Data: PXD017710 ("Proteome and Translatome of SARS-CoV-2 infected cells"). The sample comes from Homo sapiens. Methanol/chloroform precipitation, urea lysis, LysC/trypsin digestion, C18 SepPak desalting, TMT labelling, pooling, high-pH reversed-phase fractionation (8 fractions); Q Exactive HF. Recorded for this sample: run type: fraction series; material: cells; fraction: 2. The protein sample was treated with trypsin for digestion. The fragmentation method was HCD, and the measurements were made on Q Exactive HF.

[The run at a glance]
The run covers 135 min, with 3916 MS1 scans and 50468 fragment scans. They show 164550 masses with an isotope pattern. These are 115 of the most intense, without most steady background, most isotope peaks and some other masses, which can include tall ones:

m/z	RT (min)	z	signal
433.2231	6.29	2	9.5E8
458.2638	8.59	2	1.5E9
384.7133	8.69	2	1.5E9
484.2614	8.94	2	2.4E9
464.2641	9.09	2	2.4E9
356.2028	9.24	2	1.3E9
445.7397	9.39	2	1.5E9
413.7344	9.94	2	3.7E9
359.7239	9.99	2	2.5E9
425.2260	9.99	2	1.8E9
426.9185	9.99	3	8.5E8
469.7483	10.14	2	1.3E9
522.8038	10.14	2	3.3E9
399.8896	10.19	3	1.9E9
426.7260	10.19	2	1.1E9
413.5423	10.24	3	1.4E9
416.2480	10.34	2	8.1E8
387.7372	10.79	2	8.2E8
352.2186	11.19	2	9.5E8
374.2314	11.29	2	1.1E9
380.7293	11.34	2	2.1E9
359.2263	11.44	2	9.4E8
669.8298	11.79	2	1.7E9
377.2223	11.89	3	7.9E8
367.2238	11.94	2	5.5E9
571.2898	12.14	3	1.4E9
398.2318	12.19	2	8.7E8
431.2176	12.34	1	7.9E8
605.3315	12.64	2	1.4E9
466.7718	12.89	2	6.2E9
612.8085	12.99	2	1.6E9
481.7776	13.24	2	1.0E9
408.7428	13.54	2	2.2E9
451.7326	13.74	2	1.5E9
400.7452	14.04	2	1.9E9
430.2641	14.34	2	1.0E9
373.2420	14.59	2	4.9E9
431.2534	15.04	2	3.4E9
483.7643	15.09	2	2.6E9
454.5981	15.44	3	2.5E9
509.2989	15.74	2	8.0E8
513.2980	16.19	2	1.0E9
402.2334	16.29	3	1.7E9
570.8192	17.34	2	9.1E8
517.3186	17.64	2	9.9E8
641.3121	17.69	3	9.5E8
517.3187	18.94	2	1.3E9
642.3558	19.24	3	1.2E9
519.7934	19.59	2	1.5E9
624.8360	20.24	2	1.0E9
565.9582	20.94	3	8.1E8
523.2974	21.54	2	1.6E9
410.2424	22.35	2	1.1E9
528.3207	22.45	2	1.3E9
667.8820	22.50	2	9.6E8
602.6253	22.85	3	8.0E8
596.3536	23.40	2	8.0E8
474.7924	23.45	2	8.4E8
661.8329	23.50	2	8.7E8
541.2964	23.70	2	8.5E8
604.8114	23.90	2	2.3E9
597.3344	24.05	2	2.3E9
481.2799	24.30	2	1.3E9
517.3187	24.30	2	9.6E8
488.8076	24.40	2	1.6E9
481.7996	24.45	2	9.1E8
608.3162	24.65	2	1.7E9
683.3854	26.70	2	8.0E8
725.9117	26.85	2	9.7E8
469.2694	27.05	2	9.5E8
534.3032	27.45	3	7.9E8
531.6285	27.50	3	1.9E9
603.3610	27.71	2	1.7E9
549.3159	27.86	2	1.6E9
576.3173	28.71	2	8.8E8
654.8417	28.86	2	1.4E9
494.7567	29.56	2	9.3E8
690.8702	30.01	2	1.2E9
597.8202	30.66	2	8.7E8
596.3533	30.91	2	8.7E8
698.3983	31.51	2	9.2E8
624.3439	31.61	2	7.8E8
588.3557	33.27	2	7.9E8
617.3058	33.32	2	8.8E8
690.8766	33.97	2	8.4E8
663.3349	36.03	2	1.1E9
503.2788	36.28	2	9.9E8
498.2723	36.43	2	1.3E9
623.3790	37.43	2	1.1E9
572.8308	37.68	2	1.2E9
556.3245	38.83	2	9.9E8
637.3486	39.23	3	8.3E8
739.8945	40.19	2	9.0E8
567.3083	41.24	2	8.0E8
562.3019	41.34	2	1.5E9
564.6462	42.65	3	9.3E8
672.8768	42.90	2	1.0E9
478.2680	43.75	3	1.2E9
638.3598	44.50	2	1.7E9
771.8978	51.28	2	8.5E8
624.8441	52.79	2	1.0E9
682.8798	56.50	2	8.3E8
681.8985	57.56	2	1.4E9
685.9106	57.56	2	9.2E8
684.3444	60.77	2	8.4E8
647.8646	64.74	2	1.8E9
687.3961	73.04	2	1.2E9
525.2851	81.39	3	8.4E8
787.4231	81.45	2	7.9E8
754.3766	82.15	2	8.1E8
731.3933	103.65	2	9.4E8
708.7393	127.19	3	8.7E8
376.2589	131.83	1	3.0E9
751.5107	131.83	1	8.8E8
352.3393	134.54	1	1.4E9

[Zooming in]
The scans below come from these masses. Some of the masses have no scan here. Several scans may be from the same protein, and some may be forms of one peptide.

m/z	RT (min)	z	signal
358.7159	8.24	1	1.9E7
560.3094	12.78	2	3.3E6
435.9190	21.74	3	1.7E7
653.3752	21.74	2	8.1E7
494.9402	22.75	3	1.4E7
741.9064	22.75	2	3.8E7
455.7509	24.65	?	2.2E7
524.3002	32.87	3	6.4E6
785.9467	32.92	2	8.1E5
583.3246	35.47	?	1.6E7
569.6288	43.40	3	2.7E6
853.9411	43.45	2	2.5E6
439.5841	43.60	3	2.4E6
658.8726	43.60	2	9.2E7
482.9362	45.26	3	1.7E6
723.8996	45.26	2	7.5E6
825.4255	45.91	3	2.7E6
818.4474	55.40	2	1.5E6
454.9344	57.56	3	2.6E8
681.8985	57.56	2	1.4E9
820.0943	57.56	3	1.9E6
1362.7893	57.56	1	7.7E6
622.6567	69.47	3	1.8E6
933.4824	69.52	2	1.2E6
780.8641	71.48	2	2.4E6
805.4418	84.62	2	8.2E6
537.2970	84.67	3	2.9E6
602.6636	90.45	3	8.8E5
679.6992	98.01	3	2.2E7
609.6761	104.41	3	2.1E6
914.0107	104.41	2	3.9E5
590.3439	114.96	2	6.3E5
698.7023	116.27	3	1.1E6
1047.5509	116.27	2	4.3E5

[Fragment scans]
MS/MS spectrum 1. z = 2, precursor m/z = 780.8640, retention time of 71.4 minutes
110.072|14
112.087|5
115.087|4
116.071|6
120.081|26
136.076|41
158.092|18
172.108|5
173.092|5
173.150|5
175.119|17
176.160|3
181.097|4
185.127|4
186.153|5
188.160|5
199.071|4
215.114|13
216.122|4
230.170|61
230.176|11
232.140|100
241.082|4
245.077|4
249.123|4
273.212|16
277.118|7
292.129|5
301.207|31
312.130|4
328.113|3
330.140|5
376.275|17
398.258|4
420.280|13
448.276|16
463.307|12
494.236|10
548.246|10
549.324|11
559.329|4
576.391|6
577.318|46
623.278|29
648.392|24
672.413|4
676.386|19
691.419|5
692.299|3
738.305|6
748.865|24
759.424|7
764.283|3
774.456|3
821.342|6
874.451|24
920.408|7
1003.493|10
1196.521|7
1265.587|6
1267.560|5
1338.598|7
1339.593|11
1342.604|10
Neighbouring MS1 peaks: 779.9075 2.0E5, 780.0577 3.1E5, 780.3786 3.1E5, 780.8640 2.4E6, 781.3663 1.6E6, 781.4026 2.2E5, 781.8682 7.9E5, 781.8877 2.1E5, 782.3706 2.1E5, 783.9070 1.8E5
Peak labels:
175.12  y1
232.14  y2
494.24  y4
623.28  y5
738.31  y6
301.21  b1
448.28  b2
577.32  b3
676.39  b4
158.09  y1-17
215.11  y2-17
330.14  y3-17
821.34  y7-64
920.41  y8-64
1196.52  y10-64
759.42  b5-64
874.45  b6-64
1003.49  b7-64
1265.59  b9-64
273.21  a1
420.28  a2
549.32  a3
648.39  a4
748.87  prec-64^2+
245.08  int DE
249.12  int FE-28
277.12  int FE
112.09  R-17 immonium
120.08  F immonium
230.17  cleaved tag
Likeliest peptide: [TMT6plex]-AFEVM[Oxidation]DEFDGR (firm)

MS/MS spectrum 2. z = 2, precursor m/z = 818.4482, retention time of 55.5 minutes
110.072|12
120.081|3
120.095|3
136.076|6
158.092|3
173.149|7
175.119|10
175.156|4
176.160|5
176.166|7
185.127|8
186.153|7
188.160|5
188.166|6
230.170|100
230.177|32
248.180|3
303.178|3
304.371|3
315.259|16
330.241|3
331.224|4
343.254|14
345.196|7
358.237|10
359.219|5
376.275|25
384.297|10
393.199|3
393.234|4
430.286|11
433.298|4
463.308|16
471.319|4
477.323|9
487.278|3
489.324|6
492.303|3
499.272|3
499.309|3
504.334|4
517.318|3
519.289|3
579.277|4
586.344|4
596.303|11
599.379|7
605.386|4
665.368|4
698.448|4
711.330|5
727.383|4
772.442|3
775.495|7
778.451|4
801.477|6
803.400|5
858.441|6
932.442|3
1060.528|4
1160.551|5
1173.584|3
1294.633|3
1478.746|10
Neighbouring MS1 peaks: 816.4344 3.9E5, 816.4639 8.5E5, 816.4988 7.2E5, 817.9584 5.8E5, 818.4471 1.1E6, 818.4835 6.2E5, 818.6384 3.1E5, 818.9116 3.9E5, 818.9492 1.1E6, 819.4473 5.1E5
Peak labels:
376.28  y1
463.31  y2
665.37  y4
778.45  y5
343.25  b1
430.29  b2
517.32  b3
858.44  b6
1173.58  b9
499.31  b3-18
315.26  a1
489.32  a3
230.17  cleaved tag
Likeliest peptide: [TMT6plex]-ISSPEDISDSK[TMT6plex] (firm)

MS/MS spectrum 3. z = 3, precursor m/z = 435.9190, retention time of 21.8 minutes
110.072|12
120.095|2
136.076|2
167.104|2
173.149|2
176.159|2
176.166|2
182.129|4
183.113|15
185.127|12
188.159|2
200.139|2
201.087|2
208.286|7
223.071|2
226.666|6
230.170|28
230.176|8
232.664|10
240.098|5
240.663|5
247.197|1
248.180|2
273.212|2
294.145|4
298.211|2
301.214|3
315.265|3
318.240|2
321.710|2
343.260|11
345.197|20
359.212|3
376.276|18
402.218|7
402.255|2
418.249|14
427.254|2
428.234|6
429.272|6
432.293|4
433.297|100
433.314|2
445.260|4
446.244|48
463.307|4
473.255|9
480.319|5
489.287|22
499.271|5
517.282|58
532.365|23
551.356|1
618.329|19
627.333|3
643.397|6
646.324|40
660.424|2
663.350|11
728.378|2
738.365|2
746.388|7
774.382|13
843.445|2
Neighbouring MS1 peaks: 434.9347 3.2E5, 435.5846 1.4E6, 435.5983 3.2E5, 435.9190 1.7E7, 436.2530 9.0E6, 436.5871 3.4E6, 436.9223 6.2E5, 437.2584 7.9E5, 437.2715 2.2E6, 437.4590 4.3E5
Peak labels:
376.28  y1
433.30  y2
532.37  y3
660.42  y4
345.20  b1
446.24  b2
517.28  b3
646.32  b4
774.38  b5
643.40  y4-17
428.23  b2-18
499.27  b3-18
418.25  a2
489.29  a3
618.33  a4
746.39  a5
201.09  int AE
230.17  cleaved tag
Likeliest peptide: [TMT6plex]-DTAEQVGK[TMT6plex] (firm)

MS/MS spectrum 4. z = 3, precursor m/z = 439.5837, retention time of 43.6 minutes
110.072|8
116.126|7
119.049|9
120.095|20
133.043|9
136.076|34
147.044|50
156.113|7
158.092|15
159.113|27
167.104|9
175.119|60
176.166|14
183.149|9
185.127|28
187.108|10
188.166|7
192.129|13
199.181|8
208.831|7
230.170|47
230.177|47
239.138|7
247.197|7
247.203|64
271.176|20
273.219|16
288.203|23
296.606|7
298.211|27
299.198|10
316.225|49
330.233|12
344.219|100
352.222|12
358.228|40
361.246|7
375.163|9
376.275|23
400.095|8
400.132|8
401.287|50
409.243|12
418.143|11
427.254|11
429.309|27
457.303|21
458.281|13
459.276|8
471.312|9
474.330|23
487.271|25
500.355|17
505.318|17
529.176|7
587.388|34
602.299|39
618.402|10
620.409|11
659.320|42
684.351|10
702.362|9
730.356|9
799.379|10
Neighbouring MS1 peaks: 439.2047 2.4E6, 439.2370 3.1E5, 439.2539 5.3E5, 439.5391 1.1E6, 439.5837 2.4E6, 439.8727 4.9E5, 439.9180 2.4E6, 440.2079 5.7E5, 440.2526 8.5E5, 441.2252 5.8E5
Peak labels:
175.12  y1
288.20  y2
401.29  y3
500.36  y4
587.39  y5
358.23  b1
487.27  b2
602.30  b3
659.32  b4
730.36  b5
158.09  y1-17
271.18  y2-17
799.38  b6-18
330.23  a1
459.28  a2
702.36  a5
230.17  cleaved tag
Likeliest peptide: [TMT6plex]-QEN[Deamidated]GASVILR (firm)

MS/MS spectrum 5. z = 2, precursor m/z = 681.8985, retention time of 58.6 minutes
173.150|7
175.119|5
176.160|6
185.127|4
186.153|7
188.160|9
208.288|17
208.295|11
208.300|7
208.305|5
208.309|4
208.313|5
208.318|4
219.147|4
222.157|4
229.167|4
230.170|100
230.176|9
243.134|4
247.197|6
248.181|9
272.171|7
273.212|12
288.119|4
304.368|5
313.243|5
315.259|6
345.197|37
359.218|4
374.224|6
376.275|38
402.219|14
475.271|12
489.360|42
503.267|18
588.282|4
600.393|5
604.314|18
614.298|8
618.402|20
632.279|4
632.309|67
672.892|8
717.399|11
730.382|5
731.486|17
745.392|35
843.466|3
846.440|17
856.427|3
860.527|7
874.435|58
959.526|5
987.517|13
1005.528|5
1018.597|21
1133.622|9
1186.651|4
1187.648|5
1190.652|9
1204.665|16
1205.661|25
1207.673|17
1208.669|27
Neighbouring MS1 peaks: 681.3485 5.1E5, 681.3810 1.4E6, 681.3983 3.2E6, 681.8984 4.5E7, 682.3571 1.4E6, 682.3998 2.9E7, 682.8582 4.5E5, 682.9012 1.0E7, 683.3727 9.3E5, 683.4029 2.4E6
Peak labels:
376.28  y1
489.36  y2
618.40  y3
731.49  y4
860.53  y5
1018.60  y7
345.20  b1
402.22  b2
503.27  b3
632.31  b4
745.39  b5
874.44  b6
987.52  b7
600.39  y3-18
614.30  b4-18
856.43  b6-18
374.22  a2
475.27  a3
604.31  a4
717.40  a5
846.44  a6
959.53  a7
672.89  prec-18^2+
243.13  int EL
288.12  int GTE
230.17  cleaved tag
Likeliest peptide: [TMT6plex]-DGTELELK[TMT6plex] (firm)

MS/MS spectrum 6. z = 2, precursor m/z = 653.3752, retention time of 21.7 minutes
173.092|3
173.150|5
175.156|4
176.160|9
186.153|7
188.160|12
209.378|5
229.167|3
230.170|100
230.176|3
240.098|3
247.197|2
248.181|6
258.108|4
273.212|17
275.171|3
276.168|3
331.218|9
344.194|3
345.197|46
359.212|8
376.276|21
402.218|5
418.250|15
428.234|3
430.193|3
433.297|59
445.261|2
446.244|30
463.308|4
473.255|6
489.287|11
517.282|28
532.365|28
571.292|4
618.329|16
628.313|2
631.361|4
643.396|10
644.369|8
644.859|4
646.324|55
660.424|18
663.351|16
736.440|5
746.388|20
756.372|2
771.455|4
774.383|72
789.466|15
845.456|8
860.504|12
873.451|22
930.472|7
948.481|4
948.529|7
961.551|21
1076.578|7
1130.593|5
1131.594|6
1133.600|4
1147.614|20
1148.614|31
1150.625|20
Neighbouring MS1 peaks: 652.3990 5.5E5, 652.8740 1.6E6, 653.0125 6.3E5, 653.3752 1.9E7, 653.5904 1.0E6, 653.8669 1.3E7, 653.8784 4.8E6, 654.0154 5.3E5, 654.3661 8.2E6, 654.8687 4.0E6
The same neutral mass as scan 3, in a different charge state and at about the same time. Recurring here: that scan's b2, b3, b4, b5, y1, y2, y3 and y4.
Peak labels:
376.28  y1
433.30  y2
532.37  y3
660.42  y4
789.47  y5
860.50  y6
961.55  y7
345.20  b1
446.24  b2
517.28  b3
646.32  b4
774.38  b5
873.45  b6
930.47  b7
643.40  y4-17
771.46  y5-18
428.23  b2-18
628.31  b4-18
756.37  b5-18
418.25  a2
489.29  a3
618.33  a4
746.39  a5
845.46  a6
644.37  prec-18^2+
644.86  prec-17^2+
173.09  int TA
240.10  int EQ-18
258.11  int EQ
430.19  int TAEQ
230.17  cleaved tag
Likeliest peptide: [TMT6plex]-DTAEQVGK[TMT6plex] (firm)

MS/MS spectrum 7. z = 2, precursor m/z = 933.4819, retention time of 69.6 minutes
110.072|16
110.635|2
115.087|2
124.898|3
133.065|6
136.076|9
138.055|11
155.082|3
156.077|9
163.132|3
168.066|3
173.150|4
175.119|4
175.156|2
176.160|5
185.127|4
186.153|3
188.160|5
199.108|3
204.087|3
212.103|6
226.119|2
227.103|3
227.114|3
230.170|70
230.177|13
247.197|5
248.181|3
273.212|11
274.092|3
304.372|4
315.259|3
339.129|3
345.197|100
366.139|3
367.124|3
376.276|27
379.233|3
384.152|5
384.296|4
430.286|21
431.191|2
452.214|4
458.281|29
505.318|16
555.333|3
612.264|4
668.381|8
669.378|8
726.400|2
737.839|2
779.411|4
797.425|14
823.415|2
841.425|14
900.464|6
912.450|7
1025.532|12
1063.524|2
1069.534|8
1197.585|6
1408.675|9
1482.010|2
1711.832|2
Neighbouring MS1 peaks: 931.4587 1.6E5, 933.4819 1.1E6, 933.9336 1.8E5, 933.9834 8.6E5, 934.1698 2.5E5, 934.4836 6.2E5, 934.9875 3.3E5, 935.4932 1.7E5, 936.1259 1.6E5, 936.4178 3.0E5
Peak labels:
376.28  y1
505.32  y2
668.38  y3
797.43  y4
912.45  y5
1025.53  y6
1197.59  y8
1408.68  y10
345.20  b1
458.28  b2
555.33  b3
669.38  b4
726.40  b5
841.43  b6
1069.53  b8
779.41  y4-18
823.42  b6-18
430.29  a2
212.10  int PN
384.15  int PNGD
612.26  int PNGDID
136.08  Y immonium
230.17  cleaved tag
Likeliest peptide: [TMT6plex]-DLPNGDIDEYEK[TMT6plex] (firm)

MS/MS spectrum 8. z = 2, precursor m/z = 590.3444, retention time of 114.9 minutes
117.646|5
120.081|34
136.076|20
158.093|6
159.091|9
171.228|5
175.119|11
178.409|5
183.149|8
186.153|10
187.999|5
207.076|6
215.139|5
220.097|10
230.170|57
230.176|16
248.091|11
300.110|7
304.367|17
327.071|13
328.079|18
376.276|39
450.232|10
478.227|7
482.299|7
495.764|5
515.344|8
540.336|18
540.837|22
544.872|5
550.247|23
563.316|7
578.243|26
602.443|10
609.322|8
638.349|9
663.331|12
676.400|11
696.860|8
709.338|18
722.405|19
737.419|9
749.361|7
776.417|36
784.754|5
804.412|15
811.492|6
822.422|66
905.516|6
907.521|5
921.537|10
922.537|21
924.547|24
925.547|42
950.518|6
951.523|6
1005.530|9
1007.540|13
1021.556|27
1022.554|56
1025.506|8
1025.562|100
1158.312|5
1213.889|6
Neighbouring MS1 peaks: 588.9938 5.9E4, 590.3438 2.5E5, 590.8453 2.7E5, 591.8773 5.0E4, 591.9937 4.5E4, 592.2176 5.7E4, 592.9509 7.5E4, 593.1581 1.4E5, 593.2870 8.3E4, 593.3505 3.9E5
Peak labels: none made
Likeliest peptide: no confident match

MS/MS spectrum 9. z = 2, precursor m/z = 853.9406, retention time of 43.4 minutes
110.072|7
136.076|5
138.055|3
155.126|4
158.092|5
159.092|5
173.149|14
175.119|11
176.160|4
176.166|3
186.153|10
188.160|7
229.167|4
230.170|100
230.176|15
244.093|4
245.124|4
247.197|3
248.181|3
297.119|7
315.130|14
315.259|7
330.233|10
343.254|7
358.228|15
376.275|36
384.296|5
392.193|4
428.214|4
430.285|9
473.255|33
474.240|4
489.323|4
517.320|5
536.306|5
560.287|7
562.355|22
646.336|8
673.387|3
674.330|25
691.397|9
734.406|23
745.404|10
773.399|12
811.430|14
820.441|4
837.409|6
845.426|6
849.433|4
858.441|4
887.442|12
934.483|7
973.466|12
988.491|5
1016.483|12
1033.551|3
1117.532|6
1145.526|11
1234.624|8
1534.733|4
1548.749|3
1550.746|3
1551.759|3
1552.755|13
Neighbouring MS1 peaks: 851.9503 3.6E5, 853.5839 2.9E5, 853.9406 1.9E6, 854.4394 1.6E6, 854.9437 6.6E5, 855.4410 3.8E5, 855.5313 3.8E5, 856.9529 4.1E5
Peak labels:
376.28  y1
562.36  y2
691.40  y3
820.44  y4
934.48  y5
1033.55  y6
1234.62  y8
358.23  b1
473.26  b2
560.29  b3
674.33  b4
773.40  b5
887.44  b6
1016.48  b7
1145.53  b8
673.39  y3-18
330.23  a1
646.34  a4
745.40  a5
988.49  a7
1117.53  a8
845.43  prec-17^2+
159.09  W immonium
230.17  cleaved tag
Likeliest peptide: [TMT6plex]-QDSNVNEEWK[TMT6plex] (firm)

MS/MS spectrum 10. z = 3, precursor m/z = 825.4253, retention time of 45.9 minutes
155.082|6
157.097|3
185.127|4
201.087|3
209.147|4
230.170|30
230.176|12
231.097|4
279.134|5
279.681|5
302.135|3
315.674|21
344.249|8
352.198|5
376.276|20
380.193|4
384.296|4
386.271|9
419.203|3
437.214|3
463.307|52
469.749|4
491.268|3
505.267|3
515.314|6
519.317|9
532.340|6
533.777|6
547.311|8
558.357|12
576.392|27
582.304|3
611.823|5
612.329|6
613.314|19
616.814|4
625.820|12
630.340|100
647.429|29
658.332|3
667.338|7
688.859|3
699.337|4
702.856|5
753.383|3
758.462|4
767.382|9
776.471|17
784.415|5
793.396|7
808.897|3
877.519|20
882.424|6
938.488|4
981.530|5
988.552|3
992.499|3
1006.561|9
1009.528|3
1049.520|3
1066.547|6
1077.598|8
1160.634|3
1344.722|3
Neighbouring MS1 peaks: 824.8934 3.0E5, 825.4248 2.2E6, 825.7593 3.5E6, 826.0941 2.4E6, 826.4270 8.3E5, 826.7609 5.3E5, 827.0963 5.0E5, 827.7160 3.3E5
Peak labels:
376.28  y1
463.31  y2
576.39  y3
647.43  y4
776.47  y5
877.52  y6
1006.56  y7
1077.60  y8
386.27  b1
515.31  b2
630.34  b3
315.67  b3^2+
784.42  b5
938.49  b7
469.75  b7^2+
1009.53  b8
505.27  b8^2+
1066.55  b9
533.78  b9^2+
582.30  b10^2+
625.82  b11^2+
699.34  b12^2+
758.46  y5-18
988.55  y7-18
1160.63  y9-64
1344.72  y11-64
612.33  b3-18
613.31  b3-17
767.38  b5-17
992.50  b8-17
1049.52  b9-17
616.81  b11-18^2+
981.53  a8
155.08  int PG
185.13  int AL
201.09  int AE
231.10  int ET
302.14  int AET
380.19  int PGPGA
437.21  int PGPGAG
230.17  cleaved tag
Likeliest peptide: [TMT6plex]-REDPGPGAGPSM[Oxidation]AETEALSK[TMT6plex] (firm)

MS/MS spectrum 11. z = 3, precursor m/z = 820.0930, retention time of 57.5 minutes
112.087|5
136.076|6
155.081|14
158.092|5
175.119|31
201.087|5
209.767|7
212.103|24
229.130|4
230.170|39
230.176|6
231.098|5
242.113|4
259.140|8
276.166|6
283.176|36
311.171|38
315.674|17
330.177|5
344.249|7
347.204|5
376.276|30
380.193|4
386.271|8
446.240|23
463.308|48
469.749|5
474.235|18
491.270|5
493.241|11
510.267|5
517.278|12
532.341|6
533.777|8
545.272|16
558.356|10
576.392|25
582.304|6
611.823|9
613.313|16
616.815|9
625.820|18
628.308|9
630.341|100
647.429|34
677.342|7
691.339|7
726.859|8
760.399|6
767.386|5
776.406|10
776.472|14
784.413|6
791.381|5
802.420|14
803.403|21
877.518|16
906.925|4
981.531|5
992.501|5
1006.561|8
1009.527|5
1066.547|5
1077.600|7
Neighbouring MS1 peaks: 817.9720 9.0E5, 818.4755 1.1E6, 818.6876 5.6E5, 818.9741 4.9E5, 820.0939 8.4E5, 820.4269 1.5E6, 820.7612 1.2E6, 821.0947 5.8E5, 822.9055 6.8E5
Against scan 10, this peptide measures about 16.00 Da lighter. Shared peaks include scan 10's y1, y2, y3, y4, y5, y6, y7 and y8. Moved by the same mass, divided by the ion's charge: scan 10's b12^2+ to 691.34.
Peak labels:
376.28  y1
463.31  y2
576.39  y3
647.43  y4
776.47  y5
877.52  y6
1006.56  y7
1077.60  y8
386.27  b1
630.34  b3
315.67  b3^2+
784.41  b5
469.75  b7^2+
1009.53  b8
1066.55  b9
533.78  b9^2+
582.30  b10^2+
625.82  b11^2+
691.34  b12^2+
726.86  b13^2+
791.38  b14^2+
613.31  b3-17
767.39  b5-17
992.50  b8-17
616.82  b11-18^2+
981.53  a8
155.08  int PG
201.09  int AE
212.10  int GPG
231.10  int ET
242.11  int GPS
380.19  int PGPGA
112.09  R-17 immonium
230.17  cleaved tag
Likeliest peptide: [TMT6plex]-REDPGPGAGPSMAETEALSK[TMT6plex] (firm)

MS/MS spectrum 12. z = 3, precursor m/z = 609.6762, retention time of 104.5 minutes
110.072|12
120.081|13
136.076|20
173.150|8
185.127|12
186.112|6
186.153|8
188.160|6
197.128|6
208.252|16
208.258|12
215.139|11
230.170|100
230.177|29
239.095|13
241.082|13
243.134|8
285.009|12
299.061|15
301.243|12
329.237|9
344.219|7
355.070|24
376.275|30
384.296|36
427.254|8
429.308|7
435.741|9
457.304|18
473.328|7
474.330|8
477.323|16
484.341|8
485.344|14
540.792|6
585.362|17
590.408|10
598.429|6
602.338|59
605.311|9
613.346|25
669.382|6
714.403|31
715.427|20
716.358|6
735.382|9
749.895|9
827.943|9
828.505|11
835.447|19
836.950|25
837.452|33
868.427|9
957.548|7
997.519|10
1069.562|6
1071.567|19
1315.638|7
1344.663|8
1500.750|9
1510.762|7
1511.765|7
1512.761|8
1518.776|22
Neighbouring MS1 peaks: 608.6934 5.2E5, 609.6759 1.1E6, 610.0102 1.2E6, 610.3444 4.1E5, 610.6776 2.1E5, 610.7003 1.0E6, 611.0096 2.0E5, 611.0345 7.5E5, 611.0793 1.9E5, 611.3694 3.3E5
Peak labels:
376.28  y1
477.32  y2
590.41  y3
435.74  y5^2+
613.35  y8^2+
749.90  y11^2+
329.24  b1
602.34  b4
715.43  b5
828.51  b6
957.55  b7
301.24  a1
230.17  cleaved tag
Likeliest peptide: [TMT6plex]-VGTDLLEEEITK[TMT6plex] plus a sodium ion in place of a proton (+21.982 Da), site not determined (good)

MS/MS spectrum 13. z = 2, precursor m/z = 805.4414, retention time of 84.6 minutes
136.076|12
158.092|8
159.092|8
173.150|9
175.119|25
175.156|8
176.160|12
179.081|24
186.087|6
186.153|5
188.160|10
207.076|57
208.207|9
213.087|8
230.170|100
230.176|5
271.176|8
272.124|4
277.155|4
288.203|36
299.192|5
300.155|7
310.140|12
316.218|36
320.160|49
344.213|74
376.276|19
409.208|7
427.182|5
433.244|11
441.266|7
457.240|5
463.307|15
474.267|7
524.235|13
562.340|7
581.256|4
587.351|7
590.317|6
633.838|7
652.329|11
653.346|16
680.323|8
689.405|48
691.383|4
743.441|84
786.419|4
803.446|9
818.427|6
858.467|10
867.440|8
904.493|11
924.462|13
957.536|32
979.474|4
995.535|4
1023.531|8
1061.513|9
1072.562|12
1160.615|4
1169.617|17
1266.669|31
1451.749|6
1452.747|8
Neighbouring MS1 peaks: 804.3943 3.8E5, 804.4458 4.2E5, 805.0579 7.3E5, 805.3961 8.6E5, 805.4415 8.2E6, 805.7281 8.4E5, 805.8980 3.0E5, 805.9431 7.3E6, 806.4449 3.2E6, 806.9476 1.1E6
Peak labels:
175.12  y1
288.20  y2
474.27  y4
587.35  y5
743.44  y7
858.47  y8
957.54  y9
1072.56  y10
1169.62  y11
1266.67  y12
633.84  y12^2+
344.21  b1
441.27  b2
653.35  b4
867.44  b6
924.46  b7
1023.53  b8
158.09  y1-17
271.18  y2-17
457.24  y4-17
316.22  a1
995.54  a8
213.09  int PD
272.12  int VDG
300.16  int IGE
310.14  int PPD
409.21  int PPDV
427.18  int PDVD
524.24  int PPDVD
581.26  int PPDVDG
230.17  cleaved tag
Likeliest peptide: [TMT6plex]-NPPDVDGVIGEIR (firm)
Probable second peptide in the scan: [TMT6plex]-LC[Carbamidomethyl]SVEQDLAM[Oxidation]GSDAEGEK[TMT6plex]/3 at m/z 805.06, with y1 376.28, y3 562.34, b3 590.32, y4 691.38, b5 818.43, b7 1061.51

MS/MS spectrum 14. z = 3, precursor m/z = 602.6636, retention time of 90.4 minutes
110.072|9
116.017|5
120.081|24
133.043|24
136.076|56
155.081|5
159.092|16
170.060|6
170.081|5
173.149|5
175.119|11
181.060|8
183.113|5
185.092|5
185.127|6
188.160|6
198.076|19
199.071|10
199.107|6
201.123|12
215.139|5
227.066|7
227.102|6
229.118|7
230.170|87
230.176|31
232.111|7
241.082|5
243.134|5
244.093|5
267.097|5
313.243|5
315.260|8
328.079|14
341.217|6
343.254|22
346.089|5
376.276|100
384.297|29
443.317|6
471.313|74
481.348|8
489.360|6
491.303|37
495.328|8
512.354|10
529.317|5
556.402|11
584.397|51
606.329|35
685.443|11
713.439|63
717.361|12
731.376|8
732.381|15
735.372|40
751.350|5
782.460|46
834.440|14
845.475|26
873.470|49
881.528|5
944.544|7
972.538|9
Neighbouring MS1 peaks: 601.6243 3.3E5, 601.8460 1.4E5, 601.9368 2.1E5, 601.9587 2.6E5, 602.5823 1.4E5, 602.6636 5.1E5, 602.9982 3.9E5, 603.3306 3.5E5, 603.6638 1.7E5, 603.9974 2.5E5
Peak labels:
376.28  y1
491.30  y2
606.33  y3
735.37  y4
834.44  y5
343.25  b1
471.31  b2
584.40  b3
713.44  b4
873.47  b5
972.54  b6
717.36  y4-18
315.26  a1
443.32  a2
556.40  a3
685.44  a4
845.48  a5
944.54  a6
201.12  int VE-28
215.14  int IQ[Deamidated]-28
229.12  int VE
243.13  int IQ[Deamidated]
133.04  C(cam) immonium
230.17  cleaved tag
Likeliest peptide: [TMT6plex]-LQIQ[Deamidated]C[Carbamidomethyl]VVEDDK[TMT6plex] (firm)

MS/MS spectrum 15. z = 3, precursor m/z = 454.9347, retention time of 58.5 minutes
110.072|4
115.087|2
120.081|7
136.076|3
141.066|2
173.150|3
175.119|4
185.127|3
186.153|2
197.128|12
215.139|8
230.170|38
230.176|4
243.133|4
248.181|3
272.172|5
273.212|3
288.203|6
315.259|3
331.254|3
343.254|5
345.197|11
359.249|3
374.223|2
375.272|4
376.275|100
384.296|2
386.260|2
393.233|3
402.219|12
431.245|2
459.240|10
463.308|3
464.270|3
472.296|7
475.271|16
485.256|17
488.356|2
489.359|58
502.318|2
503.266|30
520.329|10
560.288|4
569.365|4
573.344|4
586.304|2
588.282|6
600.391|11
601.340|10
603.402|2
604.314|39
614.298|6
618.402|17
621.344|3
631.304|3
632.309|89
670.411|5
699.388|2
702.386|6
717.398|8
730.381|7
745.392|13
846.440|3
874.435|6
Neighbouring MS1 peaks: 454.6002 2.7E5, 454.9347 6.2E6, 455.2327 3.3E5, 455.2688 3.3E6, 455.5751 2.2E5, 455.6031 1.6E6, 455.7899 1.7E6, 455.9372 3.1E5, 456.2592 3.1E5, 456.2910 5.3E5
The same neutral mass as scan 5, at another charge and at about the same time. The peaks in common include scan 5's b2, b3, b4, b5, b6, y1, y2 and y3.
Peak labels:
376.28  y1
489.36  y2
618.40  y3
345.20  b1
402.22  b2
503.27  b3
632.31  b4
745.39  b5
874.44  b6
359.25  y1-17
600.39  y3-18
485.26  b3-18
614.30  b4-18
374.22  a2
475.27  a3
604.31  a4
717.40  a5
846.44  a6
215.14  int EL-28
243.13  int EL
230.17  cleaved tag
Likeliest peptide: [TMT6plex]-DGTELELK[TMT6plex] (firm)

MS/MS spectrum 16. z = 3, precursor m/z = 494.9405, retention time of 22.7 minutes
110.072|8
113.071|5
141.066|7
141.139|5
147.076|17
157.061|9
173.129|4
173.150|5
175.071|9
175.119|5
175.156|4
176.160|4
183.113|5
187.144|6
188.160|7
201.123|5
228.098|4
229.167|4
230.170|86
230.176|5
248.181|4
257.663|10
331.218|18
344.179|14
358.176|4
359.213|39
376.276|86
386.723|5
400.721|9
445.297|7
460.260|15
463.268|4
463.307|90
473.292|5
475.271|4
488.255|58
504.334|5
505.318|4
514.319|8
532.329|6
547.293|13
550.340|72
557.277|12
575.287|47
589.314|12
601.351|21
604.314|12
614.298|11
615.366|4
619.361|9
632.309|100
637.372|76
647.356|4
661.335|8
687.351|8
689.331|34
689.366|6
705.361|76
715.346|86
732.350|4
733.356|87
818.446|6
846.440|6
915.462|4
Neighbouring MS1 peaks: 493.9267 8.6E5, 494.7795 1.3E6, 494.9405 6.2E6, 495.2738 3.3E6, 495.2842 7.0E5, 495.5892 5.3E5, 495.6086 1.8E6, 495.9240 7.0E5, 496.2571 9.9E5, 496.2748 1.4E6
Peak labels:
376.28  y1
463.31  y2
550.34  y3
637.37  y4
359.21  b1
488.26  b2
575.29  b3
632.31  b4
733.36  b5
846.44  b6
445.30  y2-18
532.33  y3-18
619.36  y4-18
557.28  b3-18
614.30  b4-18
715.35  b5-18
915.46  b7-18
331.22  a1
460.26  a2
547.29  a3
604.31  a4
705.36  a5
818.45  a6
147.08  int SS-28
157.06  int SS-18
173.13  int LS-28
175.07  int SS
183.11  int LS-18
201.12  int LS
230.17  cleaved tag
Likeliest peptide: [TMT6plex]-EESGTLSSSK[TMT6plex] (firm)

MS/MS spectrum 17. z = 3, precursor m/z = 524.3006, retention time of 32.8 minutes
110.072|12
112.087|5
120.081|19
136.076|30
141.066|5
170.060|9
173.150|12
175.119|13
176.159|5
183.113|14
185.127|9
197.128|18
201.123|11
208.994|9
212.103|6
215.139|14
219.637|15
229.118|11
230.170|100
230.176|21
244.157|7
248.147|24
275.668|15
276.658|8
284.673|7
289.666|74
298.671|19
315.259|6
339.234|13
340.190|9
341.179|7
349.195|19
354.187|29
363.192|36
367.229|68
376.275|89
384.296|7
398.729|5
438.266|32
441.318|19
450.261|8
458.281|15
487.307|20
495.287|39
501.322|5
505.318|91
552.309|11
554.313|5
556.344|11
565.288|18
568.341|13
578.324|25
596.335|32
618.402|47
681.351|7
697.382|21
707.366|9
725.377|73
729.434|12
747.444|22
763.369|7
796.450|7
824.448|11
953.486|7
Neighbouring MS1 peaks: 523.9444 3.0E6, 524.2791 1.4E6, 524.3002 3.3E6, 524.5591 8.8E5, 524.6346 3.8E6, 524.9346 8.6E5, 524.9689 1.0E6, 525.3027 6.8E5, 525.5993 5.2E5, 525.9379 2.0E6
Peak labels:
376.28  y1
505.32  y2
618.40  y3
747.44  y4
367.23  b1
438.27  b2
219.64  b2^2+
495.29  b3
248.15  b3^2+
596.34  b4
298.67  b4^2+
725.38  b5
363.19  b5^2+
824.45  b6
953.49  b7
487.31  y2-18
244.16  y2-18^2+
729.43  y4-18
578.32  b4-18
289.67  b4-18^2+
707.37  b5-18
354.19  b5-18^2+
339.23  a1
568.34  a4
697.38  a5
796.45  a6
201.12  int EV-28
229.12  int EV
110.07  H immonium
230.17  cleaved tag
Likeliest peptide: [TMT6plex]-HAGTEVELEK[TMT6plex] (firm)

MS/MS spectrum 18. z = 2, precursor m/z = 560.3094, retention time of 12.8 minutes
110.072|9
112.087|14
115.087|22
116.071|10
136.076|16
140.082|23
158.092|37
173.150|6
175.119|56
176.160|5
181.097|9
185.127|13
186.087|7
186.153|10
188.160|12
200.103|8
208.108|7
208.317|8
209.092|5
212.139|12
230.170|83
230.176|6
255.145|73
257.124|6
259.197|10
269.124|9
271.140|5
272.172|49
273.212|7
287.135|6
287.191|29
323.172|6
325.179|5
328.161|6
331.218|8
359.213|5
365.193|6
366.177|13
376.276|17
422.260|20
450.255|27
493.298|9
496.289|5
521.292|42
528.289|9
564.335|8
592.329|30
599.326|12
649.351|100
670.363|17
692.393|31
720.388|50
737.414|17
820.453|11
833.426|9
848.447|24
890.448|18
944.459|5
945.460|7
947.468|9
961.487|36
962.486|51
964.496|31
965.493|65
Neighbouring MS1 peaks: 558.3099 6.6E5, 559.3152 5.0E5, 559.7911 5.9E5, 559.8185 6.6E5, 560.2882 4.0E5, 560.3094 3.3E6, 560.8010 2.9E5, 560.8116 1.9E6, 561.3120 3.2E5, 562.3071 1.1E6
Peak labels:
175.12  y1
272.17  y2
528.29  y5
599.33  y6
670.36  y7
833.43  y8
287.19  b1
450.26  b2
521.29  b3
592.33  b4
649.35  b5
720.39  b6
848.45  b7
158.09  y1-17
255.15  y2-17
259.20  a1
422.26  a2
493.30  a3
564.34  a4
692.39  a6
820.45  a7
200.10  int AQ
257.12  int GAQ
271.14  int AAGA
328.16  int AGAQ
112.09  R-17 immonium
136.08  Y immonium
230.17  cleaved tag
Likeliest peptide: [TMT6plex]-GYAAGAQPR (firm)

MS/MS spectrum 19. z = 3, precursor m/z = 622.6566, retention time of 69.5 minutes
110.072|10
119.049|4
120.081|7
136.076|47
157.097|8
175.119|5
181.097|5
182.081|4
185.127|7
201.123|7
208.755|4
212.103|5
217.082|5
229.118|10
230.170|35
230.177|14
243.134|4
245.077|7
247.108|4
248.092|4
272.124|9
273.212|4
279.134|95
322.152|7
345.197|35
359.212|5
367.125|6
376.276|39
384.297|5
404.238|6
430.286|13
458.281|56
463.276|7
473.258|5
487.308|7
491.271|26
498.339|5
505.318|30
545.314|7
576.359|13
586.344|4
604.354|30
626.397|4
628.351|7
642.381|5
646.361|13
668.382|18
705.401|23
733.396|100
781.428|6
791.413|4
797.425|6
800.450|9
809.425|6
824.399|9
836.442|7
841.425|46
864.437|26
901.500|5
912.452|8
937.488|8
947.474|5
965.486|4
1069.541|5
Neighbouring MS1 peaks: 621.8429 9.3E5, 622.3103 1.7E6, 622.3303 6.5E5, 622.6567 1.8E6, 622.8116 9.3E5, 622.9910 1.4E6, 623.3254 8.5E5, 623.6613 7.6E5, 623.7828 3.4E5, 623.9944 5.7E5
Same neutral mass as scan 7, at another charge and at about the same time. Shared peaks include that scan's b2, b6, b8, y1, y2, y3, y4 and y5.
Peak labels:
376.28  y1
505.32  y2
668.38  y3
797.43  y4
912.45  y5
345.20  b1
458.28  b2
841.43  b6
1069.54  b8
487.31  y2-18
824.40  b6-17
937.49  b7-17
430.29  a2
136.08  Y immonium
230.17  cleaved tag
Likeliest peptide: [TMT6plex]-DLPNGDIDEYEK[TMT6plex] (firm)

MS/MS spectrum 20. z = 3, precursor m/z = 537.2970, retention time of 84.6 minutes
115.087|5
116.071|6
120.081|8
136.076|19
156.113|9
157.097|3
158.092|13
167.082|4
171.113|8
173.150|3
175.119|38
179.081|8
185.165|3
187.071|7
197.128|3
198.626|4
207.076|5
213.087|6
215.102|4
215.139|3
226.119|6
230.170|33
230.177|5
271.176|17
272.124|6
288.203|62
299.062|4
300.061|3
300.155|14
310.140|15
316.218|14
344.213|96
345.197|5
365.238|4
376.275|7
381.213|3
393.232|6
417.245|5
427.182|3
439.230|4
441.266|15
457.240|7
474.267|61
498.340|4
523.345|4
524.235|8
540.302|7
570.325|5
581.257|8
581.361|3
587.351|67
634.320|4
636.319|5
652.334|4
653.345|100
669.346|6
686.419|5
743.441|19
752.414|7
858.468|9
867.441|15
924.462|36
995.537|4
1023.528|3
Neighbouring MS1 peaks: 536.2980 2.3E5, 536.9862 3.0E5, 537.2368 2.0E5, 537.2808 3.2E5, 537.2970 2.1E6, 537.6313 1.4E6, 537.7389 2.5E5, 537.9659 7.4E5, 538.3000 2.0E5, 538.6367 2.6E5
The same neutral mass as scan 13, in a different charge state and at about the same time. The peaks in common include scan 13's b7, b8, y1, y2, y4, y5, y7 and y8.
Peak labels:
175.12  y1
288.20  y2
417.25  y3
474.27  y4
587.35  y5
686.42  y6
743.44  y7
858.47  y8
344.21  b1
441.27  b2
653.35  b4
752.41  b5
867.44  b6
924.46  b7
1023.53  b8
158.09  y1-17
271.18  y2-17
457.24  y4-17
570.33  y5-17
636.32  b4-17
316.22  a1
995.54  a8
157.10  int GV
171.11  int IG
187.07  int GE
213.09  int PD
215.10  int DV
272.12  int VDG
300.16  int IGE
310.14  int PPD
427.18  int PDVD
524.24  int PPDVD
581.26  int PPDVDG
230.17  cleaved tag
Likeliest peptide: [TMT6plex]-NPPDVDGVIGEIR (firm)

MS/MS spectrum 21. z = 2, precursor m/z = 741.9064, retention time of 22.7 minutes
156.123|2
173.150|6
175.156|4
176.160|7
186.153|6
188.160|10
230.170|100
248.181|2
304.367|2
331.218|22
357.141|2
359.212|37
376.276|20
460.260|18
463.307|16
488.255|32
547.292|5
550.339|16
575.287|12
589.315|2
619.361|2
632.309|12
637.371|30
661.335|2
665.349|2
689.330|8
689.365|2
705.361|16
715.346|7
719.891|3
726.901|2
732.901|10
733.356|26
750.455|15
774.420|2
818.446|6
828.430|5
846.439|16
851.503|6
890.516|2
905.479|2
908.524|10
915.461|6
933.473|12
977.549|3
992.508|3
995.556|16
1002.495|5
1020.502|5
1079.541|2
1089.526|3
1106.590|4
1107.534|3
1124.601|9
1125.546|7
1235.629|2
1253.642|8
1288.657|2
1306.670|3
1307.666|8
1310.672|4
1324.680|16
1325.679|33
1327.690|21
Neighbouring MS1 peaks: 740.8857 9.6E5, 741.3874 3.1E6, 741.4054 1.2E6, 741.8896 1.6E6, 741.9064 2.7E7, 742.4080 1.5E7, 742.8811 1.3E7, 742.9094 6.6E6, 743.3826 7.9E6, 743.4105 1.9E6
Same neutral mass as scan 16, in a different charge state and at about the same time. Recurring here: that scan's b3, b4, b5, b6, y1, y2, y3 and y4.
Peak labels:
376.28  y1
463.31  y2
550.34  y3
637.37  y4
750.46  y5
851.50  y6
908.52  y7
995.56  y8
1124.60  y9
359.21  b1
488.26  b2
575.29  b3
632.31  b4
733.36  b5
846.44  b6
933.47  b7
1020.50  b8
1107.53  b9
619.36  y4-18
890.52  y7-18
977.55  y8-18
1106.59  y9-18
715.35  b5-18
828.43  b6-18
915.46  b7-18
1002.50  b8-18
1089.53  b9-18
331.22  a1
460.26  a2
547.29  a3
705.36  a5
818.45  a6
905.48  a7
992.51  a8
1079.54  a9
732.90  prec-18^2+
230.17  cleaved tag
Likeliest peptide: [TMT6plex]-EESGTLSSSK[TMT6plex] (firm)

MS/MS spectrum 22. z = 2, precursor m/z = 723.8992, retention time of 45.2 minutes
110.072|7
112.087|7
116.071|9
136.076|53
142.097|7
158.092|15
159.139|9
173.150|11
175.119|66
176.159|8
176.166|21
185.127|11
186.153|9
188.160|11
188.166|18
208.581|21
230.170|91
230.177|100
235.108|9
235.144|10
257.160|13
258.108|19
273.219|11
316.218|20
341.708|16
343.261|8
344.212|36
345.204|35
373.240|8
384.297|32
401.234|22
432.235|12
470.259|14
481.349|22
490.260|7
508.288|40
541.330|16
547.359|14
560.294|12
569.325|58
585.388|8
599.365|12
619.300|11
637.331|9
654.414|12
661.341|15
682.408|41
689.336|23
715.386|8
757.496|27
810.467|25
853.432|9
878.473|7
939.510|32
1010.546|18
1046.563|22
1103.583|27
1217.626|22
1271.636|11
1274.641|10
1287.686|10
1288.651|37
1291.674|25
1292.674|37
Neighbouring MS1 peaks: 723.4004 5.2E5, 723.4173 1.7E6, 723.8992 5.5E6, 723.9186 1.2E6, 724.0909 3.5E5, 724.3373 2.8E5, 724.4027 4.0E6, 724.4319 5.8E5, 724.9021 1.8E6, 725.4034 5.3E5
Peak labels:
175.12  y1
508.29  y4
637.33  y5
878.47  y7
1046.56  y9
1103.58  y10
344.21  b1
401.23  b2
569.33  b4
682.41  b5
810.47  b6
939.51  b7
1010.55  b8
158.09  y1-17
257.16  y2-17
316.22  a1
373.24  a2
541.33  a4
654.41  a5
715.39  prec-17^2+
112.09  R-17 immonium
136.08  Y immonium
230.17  cleaved tag
Likeliest peptide: [TMT6plex]-NGPALQEAYVR (firm)

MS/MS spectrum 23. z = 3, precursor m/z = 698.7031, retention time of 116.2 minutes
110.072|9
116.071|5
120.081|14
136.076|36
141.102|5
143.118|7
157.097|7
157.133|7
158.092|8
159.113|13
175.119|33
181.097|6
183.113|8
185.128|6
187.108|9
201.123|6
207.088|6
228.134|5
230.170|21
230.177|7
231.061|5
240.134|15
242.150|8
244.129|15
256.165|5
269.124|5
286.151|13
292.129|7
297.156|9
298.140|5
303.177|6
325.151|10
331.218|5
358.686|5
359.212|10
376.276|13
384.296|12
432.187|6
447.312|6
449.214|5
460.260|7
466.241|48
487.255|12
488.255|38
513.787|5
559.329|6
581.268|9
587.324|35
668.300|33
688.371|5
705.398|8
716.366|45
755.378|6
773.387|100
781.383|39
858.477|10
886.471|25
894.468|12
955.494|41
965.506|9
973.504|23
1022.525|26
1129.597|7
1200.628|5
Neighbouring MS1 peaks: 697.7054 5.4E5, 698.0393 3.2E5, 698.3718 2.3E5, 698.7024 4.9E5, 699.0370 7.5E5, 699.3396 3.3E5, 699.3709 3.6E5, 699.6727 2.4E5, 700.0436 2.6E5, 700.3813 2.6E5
Peak labels:
175.12  y1
303.18  y2
466.24  y3
581.27  y4
668.30  y5
781.38  y6
894.47  y7
965.51  y8
1022.53  y9
359.21  b1
488.26  b2
587.32  b3
716.37  b4
773.39  b5
886.47  b6
973.50  b7
1129.60  b9
1200.63  b10
158.09  y1-17
286.15  y2-17
449.21  y3-17
755.38  b5-18
955.49  b7-18
331.22  a1
460.26  a2
559.33  a3
688.37  a4
858.48  a6
157.10  int VG
157.13  int AI-28
159.11  int SV-28
183.11  int IS-18
185.13  int AI
187.11  int SV
201.12  int IS
228.13  int VGA
242.15  int GAI
244.13  int SVG
292.13  int YQ
136.08  Y immonium
230.17  cleaved tag
Likeliest peptide: [TMT6plex]-EEVEGISVGAILSDYQR (firm)

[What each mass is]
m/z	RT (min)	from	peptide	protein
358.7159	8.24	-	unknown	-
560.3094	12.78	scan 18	[TMT6plex]-GYAAGAQPR	RBBP6
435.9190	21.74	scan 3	[TMT6plex]-DTAEQVGK[TMT6plex]	ANKS4B
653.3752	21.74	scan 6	[TMT6plex]-DTAEQVGK[TMT6plex]	ANKS4B
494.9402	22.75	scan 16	[TMT6plex]-EESGTLSSSK[TMT6plex]	ANKS4B
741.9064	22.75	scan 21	[TMT6plex]-EESGTLSSSK[TMT6plex]	ANKS4B
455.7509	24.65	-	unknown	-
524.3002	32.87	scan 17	[TMT6plex]-HAGTEVELEK[TMT6plex]	RBBP6
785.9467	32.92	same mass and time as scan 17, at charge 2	[TMT6plex]-HAGTEVELEK[TMT6plex]	RBBP6
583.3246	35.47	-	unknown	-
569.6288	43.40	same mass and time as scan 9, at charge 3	[TMT6plex]-QDSNVNEEWK[TMT6plex]	PIK3R4
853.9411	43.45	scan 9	[TMT6plex]-QDSNVNEEWK[TMT6plex]	PIK3R4
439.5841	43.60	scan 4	[TMT6plex]-QEN[Deamidated]GASVILR	EEF1D
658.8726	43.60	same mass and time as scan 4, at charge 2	[TMT6plex]-QEN[Deamidated]GASVILR	EEF1D
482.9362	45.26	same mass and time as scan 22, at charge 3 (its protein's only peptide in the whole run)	[TMT6plex]-NGPALQEAYVR	DBNL (rests on one peptide)
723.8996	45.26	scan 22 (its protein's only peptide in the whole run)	[TMT6plex]-NGPALQEAYVR	DBNL (rests on one peptide)
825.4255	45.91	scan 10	[TMT6plex]-REDPGPGAGPSM[Oxidation]AETEALSK[TMT6plex]	HTATIP2
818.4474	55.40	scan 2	[TMT6plex]-ISSPEDISDSK[TMT6plex]	ANKS4B
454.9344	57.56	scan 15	[TMT6plex]-DGTELELK[TMT6plex]	LBR
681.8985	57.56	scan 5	[TMT6plex]-DGTELELK[TMT6plex]	LBR
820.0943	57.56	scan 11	[TMT6plex]-REDPGPGAGPSMAETEALSK[TMT6plex]	HTATIP2
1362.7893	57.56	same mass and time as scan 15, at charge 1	[TMT6plex]-DGTELELK[TMT6plex]	LBR
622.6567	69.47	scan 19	[TMT6plex]-DLPNGDIDEYEK[TMT6plex]	DDX50
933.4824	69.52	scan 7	[TMT6plex]-DLPNGDIDEYEK[TMT6plex]	DDX50
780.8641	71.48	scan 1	[TMT6plex]-AFEVM[Oxidation]DEFDGR	TJP2
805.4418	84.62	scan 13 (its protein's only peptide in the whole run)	[TMT6plex]-NPPDVDGVIGEIR	MPZL2 (rests on one peptide)
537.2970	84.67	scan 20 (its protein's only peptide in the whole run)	[TMT6plex]-NPPDVDGVIGEIR	MPZL2 (rests on one peptide)
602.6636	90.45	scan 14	[TMT6plex]-LQIQ[Deamidated]C[Carbamidomethyl]VVEDDK[TMT6plex]	EEF1D (or a close relative)
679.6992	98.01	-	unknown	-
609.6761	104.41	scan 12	[TMT6plex]-VGTDLLEEEITK[TMT6plex] and a sodium ion in place of a proton (+21.982 Da), position not fixed by the fragments	EEF1D
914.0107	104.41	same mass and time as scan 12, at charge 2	[TMT6plex]-VGTDLLEEEITK[TMT6plex] with a sodium ion in place of a proton (+21.982 Da) (unlocalised)	EEF1D
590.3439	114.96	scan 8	unknown	-
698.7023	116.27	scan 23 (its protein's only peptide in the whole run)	[TMT6plex]-EEVEGISVGAILSDYQR	DPH6 (rests on one peptide)
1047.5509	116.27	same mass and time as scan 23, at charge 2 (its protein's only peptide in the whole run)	[TMT6plex]-EEVEGISVGAILSDYQR	DPH6 (rests on one peptide)

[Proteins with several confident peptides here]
- Scans 2, 3, 6, 16 and 21: 3 peptides of Ankyrin repeat and SAM domain-containing protein 4B (ANKS4B, Q8N8V4). These scans cover residues 168-177, 214-221 and 281-291 of its 417 residues.
- Scans 4, 12 and 14: 3 peptides of Elongation factor 1-delta (EEF1D, P29692). These scans cover residues 39-48 and 243-265 of its 281 residues. 1 of the peptides could also come from a close relative.
- Scans 17 and 18: 2 peptides of E3 ubiquitin-protein ligase RBBP6 (RBBP6, Q7Z6E9). These scans cover residues 844-852 and 1750-1759 of its 1792 residues.